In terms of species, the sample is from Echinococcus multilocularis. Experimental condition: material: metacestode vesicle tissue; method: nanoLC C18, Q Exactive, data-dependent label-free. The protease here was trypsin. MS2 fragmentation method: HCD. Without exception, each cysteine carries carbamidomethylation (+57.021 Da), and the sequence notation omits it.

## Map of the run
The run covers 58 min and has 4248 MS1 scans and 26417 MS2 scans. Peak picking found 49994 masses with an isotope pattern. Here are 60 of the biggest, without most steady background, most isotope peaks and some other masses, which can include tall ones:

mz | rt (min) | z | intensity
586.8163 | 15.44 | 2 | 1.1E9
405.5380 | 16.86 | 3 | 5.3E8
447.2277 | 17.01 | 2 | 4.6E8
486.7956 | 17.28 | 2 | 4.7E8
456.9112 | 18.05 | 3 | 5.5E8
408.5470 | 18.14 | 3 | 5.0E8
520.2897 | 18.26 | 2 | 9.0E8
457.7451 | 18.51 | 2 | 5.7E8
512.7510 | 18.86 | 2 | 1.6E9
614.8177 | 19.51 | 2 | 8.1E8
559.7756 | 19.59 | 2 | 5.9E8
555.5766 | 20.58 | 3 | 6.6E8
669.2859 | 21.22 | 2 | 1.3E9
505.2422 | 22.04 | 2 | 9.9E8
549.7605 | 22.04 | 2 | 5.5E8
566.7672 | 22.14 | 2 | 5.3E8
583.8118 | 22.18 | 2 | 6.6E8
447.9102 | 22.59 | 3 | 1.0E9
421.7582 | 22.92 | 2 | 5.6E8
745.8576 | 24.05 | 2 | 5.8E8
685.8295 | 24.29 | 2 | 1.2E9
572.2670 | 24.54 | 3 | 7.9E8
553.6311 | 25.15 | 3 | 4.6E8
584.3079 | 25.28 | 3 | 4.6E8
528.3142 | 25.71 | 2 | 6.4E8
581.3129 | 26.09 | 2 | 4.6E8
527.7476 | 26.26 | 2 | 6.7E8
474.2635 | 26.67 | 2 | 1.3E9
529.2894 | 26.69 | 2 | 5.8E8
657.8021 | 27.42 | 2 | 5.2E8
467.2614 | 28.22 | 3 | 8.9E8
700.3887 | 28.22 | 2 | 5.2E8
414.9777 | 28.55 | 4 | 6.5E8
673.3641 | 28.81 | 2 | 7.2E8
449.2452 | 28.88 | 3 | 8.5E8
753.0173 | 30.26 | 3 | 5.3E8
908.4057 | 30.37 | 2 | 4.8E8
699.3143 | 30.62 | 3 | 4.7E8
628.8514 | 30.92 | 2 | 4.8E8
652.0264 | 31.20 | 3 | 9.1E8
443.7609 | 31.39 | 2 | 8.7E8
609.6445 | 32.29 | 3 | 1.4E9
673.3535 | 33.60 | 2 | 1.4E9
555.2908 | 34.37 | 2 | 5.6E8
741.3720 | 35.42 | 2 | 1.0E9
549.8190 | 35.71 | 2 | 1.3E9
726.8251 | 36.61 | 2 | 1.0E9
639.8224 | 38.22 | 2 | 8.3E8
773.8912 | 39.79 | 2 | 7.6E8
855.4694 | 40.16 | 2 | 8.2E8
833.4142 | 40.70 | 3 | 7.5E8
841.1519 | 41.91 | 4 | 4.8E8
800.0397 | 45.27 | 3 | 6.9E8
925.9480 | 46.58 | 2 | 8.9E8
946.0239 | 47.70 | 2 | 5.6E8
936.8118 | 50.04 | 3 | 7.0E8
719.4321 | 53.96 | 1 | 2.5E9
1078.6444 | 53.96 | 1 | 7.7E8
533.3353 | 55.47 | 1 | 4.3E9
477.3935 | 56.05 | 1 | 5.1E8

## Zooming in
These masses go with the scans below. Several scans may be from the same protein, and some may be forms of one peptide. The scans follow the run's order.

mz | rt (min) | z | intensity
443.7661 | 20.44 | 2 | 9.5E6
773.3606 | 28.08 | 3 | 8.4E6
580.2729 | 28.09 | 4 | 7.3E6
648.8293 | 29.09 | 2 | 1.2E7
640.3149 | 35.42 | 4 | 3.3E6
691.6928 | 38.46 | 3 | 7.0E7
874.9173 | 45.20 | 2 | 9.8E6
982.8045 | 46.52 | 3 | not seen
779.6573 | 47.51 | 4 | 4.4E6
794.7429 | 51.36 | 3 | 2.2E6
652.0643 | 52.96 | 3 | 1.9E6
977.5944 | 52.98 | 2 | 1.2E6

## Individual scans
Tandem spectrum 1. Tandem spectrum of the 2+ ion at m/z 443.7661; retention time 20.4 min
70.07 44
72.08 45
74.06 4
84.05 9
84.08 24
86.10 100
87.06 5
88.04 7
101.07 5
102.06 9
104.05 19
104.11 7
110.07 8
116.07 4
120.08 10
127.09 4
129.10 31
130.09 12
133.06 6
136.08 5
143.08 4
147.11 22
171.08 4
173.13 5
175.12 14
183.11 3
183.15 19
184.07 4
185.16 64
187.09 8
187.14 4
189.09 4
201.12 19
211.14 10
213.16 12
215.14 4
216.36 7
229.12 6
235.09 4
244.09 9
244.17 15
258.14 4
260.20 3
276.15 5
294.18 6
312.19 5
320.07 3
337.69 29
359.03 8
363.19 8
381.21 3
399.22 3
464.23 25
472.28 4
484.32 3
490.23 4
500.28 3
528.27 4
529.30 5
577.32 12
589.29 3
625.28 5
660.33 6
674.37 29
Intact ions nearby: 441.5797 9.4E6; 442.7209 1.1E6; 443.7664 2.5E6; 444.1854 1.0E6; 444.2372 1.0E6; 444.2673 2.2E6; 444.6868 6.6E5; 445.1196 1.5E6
Interpreted peaks: 147.11 = y1, 276.15 = y2, 363.19 = y3, 464.23 = y4, 577.32 = y5, 674.37 = y6, 337.69 = y6^2+, 213.16 = b2, 129.10 = y1-H2O, 130.09 = y1-NH3, 258.14 = y2-H2O, 185.16 = a2, 171.08 = internal-TS-H2O, 183.15 = internal-IP-CO, 187.14 = internal-LT-CO, 189.09 = internal-TS, 211.14 = internal-IP, 215.14 = internal-LT, 294.18 = internal-PLT-H2O, 312.19 = internal-PLT, 399.22 = internal-PLTS, 528.27 = internal-PLTSE, 70.07 = imm P, 72.08 = imm V, 74.06 = imm T, 84.05 = imm E-H2O, 84.08 = imm K-NH3, 86.10 = imm L/I, 102.06 = imm E
Call: VIPLTSEK
Conf.: 99%
From: Ubiquitin carboxyl-terminal hydrolase (EmuJ_000837800, A0A068YBX3)

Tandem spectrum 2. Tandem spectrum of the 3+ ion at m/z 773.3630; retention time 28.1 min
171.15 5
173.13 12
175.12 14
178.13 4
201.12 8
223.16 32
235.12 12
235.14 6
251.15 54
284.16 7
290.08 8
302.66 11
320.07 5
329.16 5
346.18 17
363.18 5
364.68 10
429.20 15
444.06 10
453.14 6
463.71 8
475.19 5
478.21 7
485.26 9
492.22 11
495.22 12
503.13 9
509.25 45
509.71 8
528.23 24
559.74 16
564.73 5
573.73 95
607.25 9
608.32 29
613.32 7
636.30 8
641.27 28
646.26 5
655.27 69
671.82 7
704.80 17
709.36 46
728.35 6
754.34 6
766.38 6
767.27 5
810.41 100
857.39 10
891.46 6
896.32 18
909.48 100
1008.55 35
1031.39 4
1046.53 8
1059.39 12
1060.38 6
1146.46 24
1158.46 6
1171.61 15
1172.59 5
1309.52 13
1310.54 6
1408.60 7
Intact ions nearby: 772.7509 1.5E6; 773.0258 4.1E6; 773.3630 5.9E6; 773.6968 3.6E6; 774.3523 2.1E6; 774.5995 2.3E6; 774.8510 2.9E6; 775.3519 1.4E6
Interpreted peaks: 175.12 = y1, 346.18 = y3, 509.25 = y4, 608.32 = y5, 709.36 = y6, 810.41 = y7, 909.48 = y8, 1008.55 = y9, 1171.61 = y10, 251.15 = b2, 485.26 = b4, 613.32 = b5, 728.35 = b6, 364.68 = b6^2+, 857.39 = b7, 429.20 = b7^2+, 1146.46 = b9, 573.73 = b9^2+, 1309.52 = b10, 655.27 = b10^2+, 1408.60 = b11, 704.80 = b11^2+, 754.34 = b12^2+, 329.16 = y3-NH3, 492.22 = y4-NH3, 891.46 = y8-H2O, 564.73 = b9-H2O^2+, 646.26 = b10-H2O^2+, 223.16 = a2, 173.13 = internal-VT-CO, 201.12 = internal-VT, 235.12 = internal-PH, 290.08 = internal-EC, 363.18 = internal-PHQ, 453.14 = internal-CEY, 478.21 = internal-PHQD, 607.25 = internal-PHQDE, 767.27 = internal-PHQDEC
Call: HLPHQDECEYVVTTVYGNR picked at isotope +1
Conf.: 99%
From: Ubiquitin carboxyl-terminal hydrolase (EmuJ_000837800, A0A068YBX3)

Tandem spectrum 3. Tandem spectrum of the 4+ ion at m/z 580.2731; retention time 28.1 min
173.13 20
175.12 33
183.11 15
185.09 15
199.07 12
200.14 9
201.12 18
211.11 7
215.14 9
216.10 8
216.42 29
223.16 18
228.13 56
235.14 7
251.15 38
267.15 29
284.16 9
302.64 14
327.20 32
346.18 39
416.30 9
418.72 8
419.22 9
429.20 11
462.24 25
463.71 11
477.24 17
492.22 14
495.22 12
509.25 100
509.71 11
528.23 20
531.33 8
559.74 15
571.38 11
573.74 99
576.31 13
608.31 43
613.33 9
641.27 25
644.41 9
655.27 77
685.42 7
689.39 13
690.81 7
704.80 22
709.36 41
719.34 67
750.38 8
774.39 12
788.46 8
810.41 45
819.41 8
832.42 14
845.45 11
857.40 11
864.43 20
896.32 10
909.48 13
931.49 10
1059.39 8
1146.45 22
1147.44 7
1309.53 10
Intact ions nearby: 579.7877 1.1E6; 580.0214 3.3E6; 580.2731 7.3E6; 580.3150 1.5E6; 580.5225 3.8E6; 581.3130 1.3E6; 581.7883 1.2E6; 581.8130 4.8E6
Interpreted peaks: 175.12 = y1, 346.18 = y3, 509.25 = y4, 608.31 = y5, 709.36 = y6, 810.41 = y7, 909.48 = y8, 251.15 = b2, 613.33 = b5, 857.40 = b7, 429.20 = b7^2+, 1146.45 = b9, 573.74 = b9^2+, 1309.53 = b10, 655.27 = b10^2+, 704.80 = b11^2+, 492.22 = y4-NH3, 223.16 = a2, 173.13 = internal-VT-CO, 183.11 = internal-VT-H2O, 201.12 = internal-VT
Call: HLPHQDECEYVVTTVYGNR picked at isotope +1
Conf.: 99%
From: Ubiquitin carboxyl-terminal hydrolase (EmuJ_000837800, A0A068YBX3)

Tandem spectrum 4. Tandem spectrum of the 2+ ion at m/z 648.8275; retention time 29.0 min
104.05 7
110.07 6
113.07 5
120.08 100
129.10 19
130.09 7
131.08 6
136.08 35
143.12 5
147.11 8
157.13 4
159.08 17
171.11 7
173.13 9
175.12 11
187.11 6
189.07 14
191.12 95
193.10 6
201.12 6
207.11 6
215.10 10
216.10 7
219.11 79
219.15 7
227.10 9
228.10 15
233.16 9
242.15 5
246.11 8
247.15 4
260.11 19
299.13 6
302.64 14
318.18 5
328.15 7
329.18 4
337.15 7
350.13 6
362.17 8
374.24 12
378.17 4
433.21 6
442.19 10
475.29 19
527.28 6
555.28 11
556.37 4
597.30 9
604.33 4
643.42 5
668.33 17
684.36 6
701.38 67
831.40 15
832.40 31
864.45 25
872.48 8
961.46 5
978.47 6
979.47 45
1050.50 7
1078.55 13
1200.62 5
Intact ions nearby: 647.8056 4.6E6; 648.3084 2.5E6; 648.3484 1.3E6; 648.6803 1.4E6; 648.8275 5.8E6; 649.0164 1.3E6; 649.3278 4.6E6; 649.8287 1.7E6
Interpreted peaks: 147.11 = y1, 374.24 = y3, 475.29 = y4, 604.33 = y5, 701.38 = y6, 864.45 = y7, 979.47 = y8, 1078.55 = y9, 219.11 = b2, 318.18 = b3, 433.21 = b4, 129.10 = y1-H2O, 130.09 = y1-NH3, 684.36 = y6-NH3, 961.46 = y8-H2O, 191.12 = a2, 187.11 = internal-VD-CO, 215.10 = internal-VD, 216.10 = internal-TN, 219.15 = internal-FV-CO, 227.10 = internal-PE, 247.15 = internal-FV, 328.15 = internal-PET, 329.18 = internal-TNL, 362.17 = internal-FVD, 378.17 = internal-VDY, 442.19 = internal-PETN, 555.28 = internal-PETNL, 120.08 = imm F, 136.08 = imm Y
Call: AFVDYPETNLK
Conf.: 99%
From: Ubiquitin carboxyl-terminal hydrolase (EmuJ_000837800, A0A068YBX3)
Likely interfering peptide: MGAIVAVTGDGVNDSPALKK, charge 3, m/z 648.35; its peaks: 189.07 = b2, 260.11 = b3, 643.42 = y6, 872.48 = y8, 1200.62 = y12

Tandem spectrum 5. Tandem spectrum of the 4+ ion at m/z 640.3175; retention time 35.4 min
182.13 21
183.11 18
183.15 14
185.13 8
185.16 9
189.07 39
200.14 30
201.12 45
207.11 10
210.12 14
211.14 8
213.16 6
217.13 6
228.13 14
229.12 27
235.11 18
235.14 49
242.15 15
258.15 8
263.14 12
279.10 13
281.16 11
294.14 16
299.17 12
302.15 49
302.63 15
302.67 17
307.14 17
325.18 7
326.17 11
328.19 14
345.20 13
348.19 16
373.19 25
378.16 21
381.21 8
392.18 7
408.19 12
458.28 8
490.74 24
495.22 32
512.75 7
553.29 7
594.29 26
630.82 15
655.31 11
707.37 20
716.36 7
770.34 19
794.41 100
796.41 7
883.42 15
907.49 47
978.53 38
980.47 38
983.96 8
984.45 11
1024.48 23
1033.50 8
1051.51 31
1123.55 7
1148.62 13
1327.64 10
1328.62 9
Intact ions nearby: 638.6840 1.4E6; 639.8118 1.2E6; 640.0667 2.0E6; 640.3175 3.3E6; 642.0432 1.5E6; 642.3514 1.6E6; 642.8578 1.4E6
Interpreted peaks: 381.21 = y3, 553.29 = y5, 716.36 = y6, 1024.48 = y10, 512.75 = y10^2+, 1123.55 = y11, 1327.64 = y13, 983.96 = y19^2+, 1033.50 = y20^2+, 263.14 = b2, 378.16 = b3, 200.14 = y2-H2O, 201.12 = y2-NH3, 235.14 = a2
Call: VYDLVAVSNHMGFVGGGHYTAYAK picked at isotope +2
Conf.: 90%
From: Ubiquitin carboxyl-terminal hydrolase (EmuJ_000837800, A0A068YBX3)

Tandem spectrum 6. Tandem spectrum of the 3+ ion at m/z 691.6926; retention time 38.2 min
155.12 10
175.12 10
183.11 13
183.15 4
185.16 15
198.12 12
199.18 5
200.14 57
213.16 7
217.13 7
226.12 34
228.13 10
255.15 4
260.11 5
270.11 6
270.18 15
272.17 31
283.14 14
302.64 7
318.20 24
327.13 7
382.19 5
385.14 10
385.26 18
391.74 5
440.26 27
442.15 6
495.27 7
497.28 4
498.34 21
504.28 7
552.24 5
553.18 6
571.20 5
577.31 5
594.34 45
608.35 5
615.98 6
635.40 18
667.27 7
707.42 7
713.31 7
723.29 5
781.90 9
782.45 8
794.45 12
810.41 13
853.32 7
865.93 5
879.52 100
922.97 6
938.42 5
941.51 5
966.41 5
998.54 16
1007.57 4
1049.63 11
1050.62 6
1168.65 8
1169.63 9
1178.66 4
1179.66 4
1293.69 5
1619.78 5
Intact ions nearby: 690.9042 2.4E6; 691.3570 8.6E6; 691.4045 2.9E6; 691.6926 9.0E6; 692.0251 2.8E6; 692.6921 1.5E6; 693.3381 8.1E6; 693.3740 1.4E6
Interpreted peaks: no ion series assigned
Call: unassigned
A peptide near this m/z would explain some peaks: IVGLGFSLPPPQR, charge 2, m/z 690.90; its peaks: 175.12 = y1, 213.16 = b2, 270.18 = b3, 497.28 = y4, 594.34 = y5, 707.42 = y6, 794.45 = y7, 998.54 = y9, 1168.65 = y11

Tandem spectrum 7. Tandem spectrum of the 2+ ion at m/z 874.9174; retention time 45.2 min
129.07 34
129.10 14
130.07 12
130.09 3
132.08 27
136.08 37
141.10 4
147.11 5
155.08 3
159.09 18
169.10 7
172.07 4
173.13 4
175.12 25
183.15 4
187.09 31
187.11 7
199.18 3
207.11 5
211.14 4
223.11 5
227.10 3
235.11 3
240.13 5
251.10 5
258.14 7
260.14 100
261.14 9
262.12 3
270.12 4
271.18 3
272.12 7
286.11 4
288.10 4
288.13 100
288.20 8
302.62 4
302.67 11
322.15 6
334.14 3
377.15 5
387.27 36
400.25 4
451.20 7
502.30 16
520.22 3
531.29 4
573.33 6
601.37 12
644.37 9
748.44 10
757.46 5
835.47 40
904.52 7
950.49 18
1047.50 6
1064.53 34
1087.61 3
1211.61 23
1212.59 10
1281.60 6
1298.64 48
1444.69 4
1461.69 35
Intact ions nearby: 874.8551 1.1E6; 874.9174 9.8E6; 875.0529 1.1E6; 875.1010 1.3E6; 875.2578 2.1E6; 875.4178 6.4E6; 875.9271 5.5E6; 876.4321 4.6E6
Interpreted peaks: 175.12 = y1, 288.20 = y2, 387.27 = y3, 502.30 = y4, 601.37 = y5, 748.44 = y6, 835.47 = y7, 950.49 = y8, 1064.53 = y9, 1211.61 = y10, 1298.64 = y11, 1461.69 = y12, 288.13 = b2, 451.20 = b3, 271.18 = y2-NH3, 1047.50 = y9-NH3, 1281.60 = y11-NH3, 1444.69 = y12-NH3, 270.12 = b2-H2O, 520.22 = b4-H2O, 260.14 = a2, 207.11 = internal-SF-CO, 223.11 = internal-YS-CO, 235.11 = internal-SF, 251.10 = internal-YS, 262.12 = internal-FN, 377.15 = internal-FND, 136.08 = imm Y, 159.09 = imm W
Call: TWYSFNDSFVDVLR
Conf.: 99%
From: Ubiquitin carboxyl-terminal hydrolase (EmuJ_000837800, A0A068YBX3)

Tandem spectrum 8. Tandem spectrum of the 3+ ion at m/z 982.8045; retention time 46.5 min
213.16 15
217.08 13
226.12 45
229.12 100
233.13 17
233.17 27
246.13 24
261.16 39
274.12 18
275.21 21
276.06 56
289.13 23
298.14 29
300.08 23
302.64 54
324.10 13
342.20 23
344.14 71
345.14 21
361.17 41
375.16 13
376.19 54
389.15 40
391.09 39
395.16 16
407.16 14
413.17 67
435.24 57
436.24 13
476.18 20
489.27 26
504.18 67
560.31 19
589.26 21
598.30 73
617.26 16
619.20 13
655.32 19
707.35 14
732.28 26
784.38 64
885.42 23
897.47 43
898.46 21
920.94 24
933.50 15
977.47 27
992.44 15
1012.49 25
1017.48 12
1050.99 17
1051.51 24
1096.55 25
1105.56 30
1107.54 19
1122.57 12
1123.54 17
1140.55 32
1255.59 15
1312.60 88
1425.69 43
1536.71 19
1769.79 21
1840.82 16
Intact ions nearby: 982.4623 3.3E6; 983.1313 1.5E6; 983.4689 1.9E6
Interpreted peaks: 275.21 = y2, 435.24 = y3, 598.30 = y4, 784.38 = y5, 897.47 = y6, 1012.49 = y7, 1140.55 = y8, 1255.59 = y9, 1312.60 = y10, 1425.69 = y11, 1769.79 = y14, 885.42 = y14^2+, 1840.82 = y15, 920.94 = y15^2+, 977.47 = y16^2+, 1050.99 = y17^2+, 1107.54 = y18^2+, 229.12 = b2, 344.14 = b3, 504.18 = b4, 617.26 = b5, 732.28 = b6, 992.44 = b8, 1123.54 = y8-NH3, 1536.71 = y12-NH3, 476.18 = a4, 589.26 = a5, 217.08 = internal-SE, 233.17 = internal-LF-CO, 246.13 = internal-CI-CO, 261.16 = internal-LF, 274.12 = internal-CI, 276.06 = internal-DC, 289.13 = internal-CK, 324.10 = internal-YC, 342.20 = internal-IDL, 345.14 = internal-SEQ, 376.19 = internal-DLF, 389.15 = internal-DCI, 391.09 = internal-DDC, 489.27 = internal-IDLF
Call: LDDCIDLFLASEQLGDQDLWYCKK picked at isotope +1
Conf.: 90%
From: Ubiquitin carboxyl-terminal hydrolase (EmuJ_000837800, A0A068YBX3)

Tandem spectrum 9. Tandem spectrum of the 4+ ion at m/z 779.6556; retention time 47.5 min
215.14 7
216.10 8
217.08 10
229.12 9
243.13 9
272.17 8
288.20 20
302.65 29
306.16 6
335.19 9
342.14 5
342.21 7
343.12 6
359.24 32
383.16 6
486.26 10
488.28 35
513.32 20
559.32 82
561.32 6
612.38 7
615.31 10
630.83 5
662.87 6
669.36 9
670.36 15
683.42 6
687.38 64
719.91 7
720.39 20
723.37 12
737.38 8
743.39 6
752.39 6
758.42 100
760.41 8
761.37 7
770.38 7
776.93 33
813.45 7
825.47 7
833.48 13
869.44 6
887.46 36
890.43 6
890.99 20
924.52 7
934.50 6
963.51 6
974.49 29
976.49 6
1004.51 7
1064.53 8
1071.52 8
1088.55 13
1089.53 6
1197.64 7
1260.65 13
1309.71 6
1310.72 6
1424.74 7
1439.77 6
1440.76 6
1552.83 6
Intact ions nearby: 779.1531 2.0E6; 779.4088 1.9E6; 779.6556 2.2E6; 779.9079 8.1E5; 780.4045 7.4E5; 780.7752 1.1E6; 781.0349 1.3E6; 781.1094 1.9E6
Interpreted peaks: no ion series assigned
Call: none found

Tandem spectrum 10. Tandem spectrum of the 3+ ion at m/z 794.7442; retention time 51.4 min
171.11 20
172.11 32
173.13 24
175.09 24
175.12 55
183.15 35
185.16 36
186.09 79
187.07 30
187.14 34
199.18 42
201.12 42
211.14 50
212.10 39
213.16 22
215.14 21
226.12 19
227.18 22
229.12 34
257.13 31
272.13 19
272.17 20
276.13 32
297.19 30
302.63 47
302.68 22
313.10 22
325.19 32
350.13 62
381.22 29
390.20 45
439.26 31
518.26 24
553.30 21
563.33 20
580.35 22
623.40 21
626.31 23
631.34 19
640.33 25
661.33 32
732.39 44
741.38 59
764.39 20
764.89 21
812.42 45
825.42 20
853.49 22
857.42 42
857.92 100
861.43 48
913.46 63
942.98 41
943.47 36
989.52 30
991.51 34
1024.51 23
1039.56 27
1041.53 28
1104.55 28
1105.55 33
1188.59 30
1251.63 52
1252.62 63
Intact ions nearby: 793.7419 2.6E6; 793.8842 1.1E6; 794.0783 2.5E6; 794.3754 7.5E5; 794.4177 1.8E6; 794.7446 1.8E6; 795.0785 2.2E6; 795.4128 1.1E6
Interpreted peaks: 381.22 = y3, 553.30 = y5, 640.33 = y6, 741.38 = y7, 812.42 = y8, 913.46 = y9, 1041.53 = y10, 1188.59 = y11, 186.09 = b2, 257.13 = b3, 580.35 = b6, 1024.51 = y10-NH3, 563.33 = b6-NH3, 439.26 = internal-PLID
Call: ANAPLIDTIDGIFQTATSTASFK
Conf.: 99%
From: Retrovirus Pol polyprotein from type 1 (EmuJ_000768800, A0A068YCR3)

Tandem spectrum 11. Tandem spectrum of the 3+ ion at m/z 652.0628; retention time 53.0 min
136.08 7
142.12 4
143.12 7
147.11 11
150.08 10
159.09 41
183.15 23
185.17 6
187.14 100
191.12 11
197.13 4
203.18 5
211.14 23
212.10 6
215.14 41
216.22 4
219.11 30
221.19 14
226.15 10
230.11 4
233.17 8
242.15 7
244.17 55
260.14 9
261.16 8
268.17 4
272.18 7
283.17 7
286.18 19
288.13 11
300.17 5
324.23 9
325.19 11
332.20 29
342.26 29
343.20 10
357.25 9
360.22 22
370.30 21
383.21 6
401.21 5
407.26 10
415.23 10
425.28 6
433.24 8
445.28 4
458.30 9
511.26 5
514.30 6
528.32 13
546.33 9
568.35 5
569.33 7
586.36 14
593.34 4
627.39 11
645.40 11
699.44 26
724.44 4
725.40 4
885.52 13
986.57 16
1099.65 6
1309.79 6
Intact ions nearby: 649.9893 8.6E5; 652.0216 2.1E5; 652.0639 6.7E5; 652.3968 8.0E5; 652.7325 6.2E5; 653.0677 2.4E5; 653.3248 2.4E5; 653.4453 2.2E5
Interpreted peaks: 147.11 = y1, 244.17 = y2, 357.25 = y3, 458.30 = y4, 586.36 = y5, 699.44 = y6, 885.52 = y7, 986.57 = y8, 1099.65 = y9, 1309.79 = y11, 215.14 = b2, 286.18 = b3, 433.24 = b4, 546.33 = b5, 645.40 = b6, 226.15 = y2-H2O, 568.35 = y5-H2O, 569.33 = y5-NH3, 197.13 = b2-H2O, 268.17 = b3-H2O, 415.23 = b4-H2O, 528.32 = b5-H2O, 627.39 = b6-H2O, 724.44 = b7-H2O, 187.14 = a2, 183.15 = internal-PL-CO, 191.12 = internal-AF-CO, 211.14 = internal-PL, 212.10 = internal-QT-H2O, 219.11 = internal-AF, 230.11 = internal-QT, 233.17 = internal-FL-CO, 242.15 = internal-IQ, 260.14 = internal-TW-CO, 261.16 = internal-FL, 272.18 = internal-WI-CO, 288.13 = internal-TW, 300.17 = internal-WI, 324.23 = internal-PLL, 325.19 = internal-IQT-H2O, 332.20 = internal-LAF, 343.20 = internal-IQT, 425.28 = internal-PLLT, 445.28 = internal-LAFL, 514.30 = internal-LLTW, 159.09 = imm W
Call: TLAFLVPLLTWIQTLPK
Conf.: 99%
From: Probable ATP-dependent RNA helicase DDX23 (EmuJ_001094300, A0A068YM99)

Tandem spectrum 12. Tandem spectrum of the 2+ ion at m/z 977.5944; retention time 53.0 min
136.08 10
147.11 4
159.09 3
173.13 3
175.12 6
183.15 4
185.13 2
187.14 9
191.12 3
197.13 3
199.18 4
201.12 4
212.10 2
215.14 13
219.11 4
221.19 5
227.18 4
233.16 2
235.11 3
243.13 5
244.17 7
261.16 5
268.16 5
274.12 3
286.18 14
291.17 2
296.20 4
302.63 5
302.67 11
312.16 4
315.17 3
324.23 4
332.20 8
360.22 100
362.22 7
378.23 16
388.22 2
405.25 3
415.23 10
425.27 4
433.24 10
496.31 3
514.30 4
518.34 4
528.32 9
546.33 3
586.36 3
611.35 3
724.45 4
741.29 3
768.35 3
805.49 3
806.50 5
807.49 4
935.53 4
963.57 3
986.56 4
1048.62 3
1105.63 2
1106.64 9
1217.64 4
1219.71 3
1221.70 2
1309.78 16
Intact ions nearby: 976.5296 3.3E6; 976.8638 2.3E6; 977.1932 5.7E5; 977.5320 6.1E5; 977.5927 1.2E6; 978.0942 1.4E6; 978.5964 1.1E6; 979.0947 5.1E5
The same neutral mass as scan 11, at another charge and at about the same time. Shared peaks include that scan's b3, b4, b5, y1, y2, y5, y8 and y11.
Interpreted peaks: 147.11 = y1, 244.17 = y2, 586.36 = y5, 986.56 = y8, 1309.78 = y11, 215.14 = b2, 286.18 = b3, 433.24 = b4, 546.33 = b5, 197.13 = b2-H2O, 268.16 = b3-H2O, 415.23 = b4-H2O, 528.32 = b5-H2O, 724.45 = b7-H2O, 187.14 = a2, 405.25 = a4, 518.34 = a5, 324.23 = internal-PLL, 332.20 = internal-LAF, 425.27 = internal-PLLT, 514.30 = internal-LLTW, 611.35 = internal-PLLTW, 159.09 = imm W
Call: TLAFLVPLLTWIQTLPK
Conf.: 99%
From: Probable ATP-dependent RNA helicase DDX23 (EmuJ_001094300, A0A068YM99)

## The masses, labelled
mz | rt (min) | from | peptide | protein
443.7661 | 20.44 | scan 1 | VIPLTSEK | Ubiquitin carboxyl-terminal hydrolase (A0A068YBX3)
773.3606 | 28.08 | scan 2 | HLPHQDECEYVVTTVYGNR picked at isotope +1 | Ubiquitin carboxyl-terminal hydrolase (A0A068YBX3)
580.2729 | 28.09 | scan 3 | HLPHQDECEYVVTTVYGNR picked at isotope +1 | Ubiquitin carboxyl-terminal hydrolase (A0A068YBX3)
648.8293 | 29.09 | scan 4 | AFVDYPETNLK | Ubiquitin carboxyl-terminal hydrolase (A0A068YBX3)
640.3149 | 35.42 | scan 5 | VYDLVAVSNHMGFVGGGHYTAYAK picked at isotope +2 | Ubiquitin carboxyl-terminal hydrolase (A0A068YBX3)
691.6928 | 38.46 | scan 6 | unknown | -
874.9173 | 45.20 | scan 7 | TWYSFNDSFVDVLR | Ubiquitin carboxyl-terminal hydrolase (A0A068YBX3)
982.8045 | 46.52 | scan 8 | LDDCIDLFLASEQLGDQDLWYCKK picked at isotope +1 | Ubiquitin carboxyl-terminal hydrolase (A0A068YBX3)
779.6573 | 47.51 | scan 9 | unknown | -
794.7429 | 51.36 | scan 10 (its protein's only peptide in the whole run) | ANAPLIDTIDGIFQTATSTASFK | Retrovirus Pol polyprotein from type 1 (A0A068YCR3) (rests on one peptide)
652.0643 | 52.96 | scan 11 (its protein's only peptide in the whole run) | TLAFLVPLLTWIQTLPK | Probable ATP-dependent RNA helicase DDX23 (A0A068YM99) (rests on one peptide)
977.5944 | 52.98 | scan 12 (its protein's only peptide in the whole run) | TLAFLVPLLTWIQTLPK | Probable ATP-dependent RNA helicase DDX23 (A0A068YM99) (rests on one peptide)

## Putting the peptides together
- Scans 1, 2, 3, 4, 5, 7 and 8: 6 peptides of Ubiquitin carboxyl-terminal hydrolase (EmuJ_000837800, A0A068YBX3). These scans cover residues 462-480, 483-490, 607-630, 668-678, 687-710 and 714-727 of its 755 residues.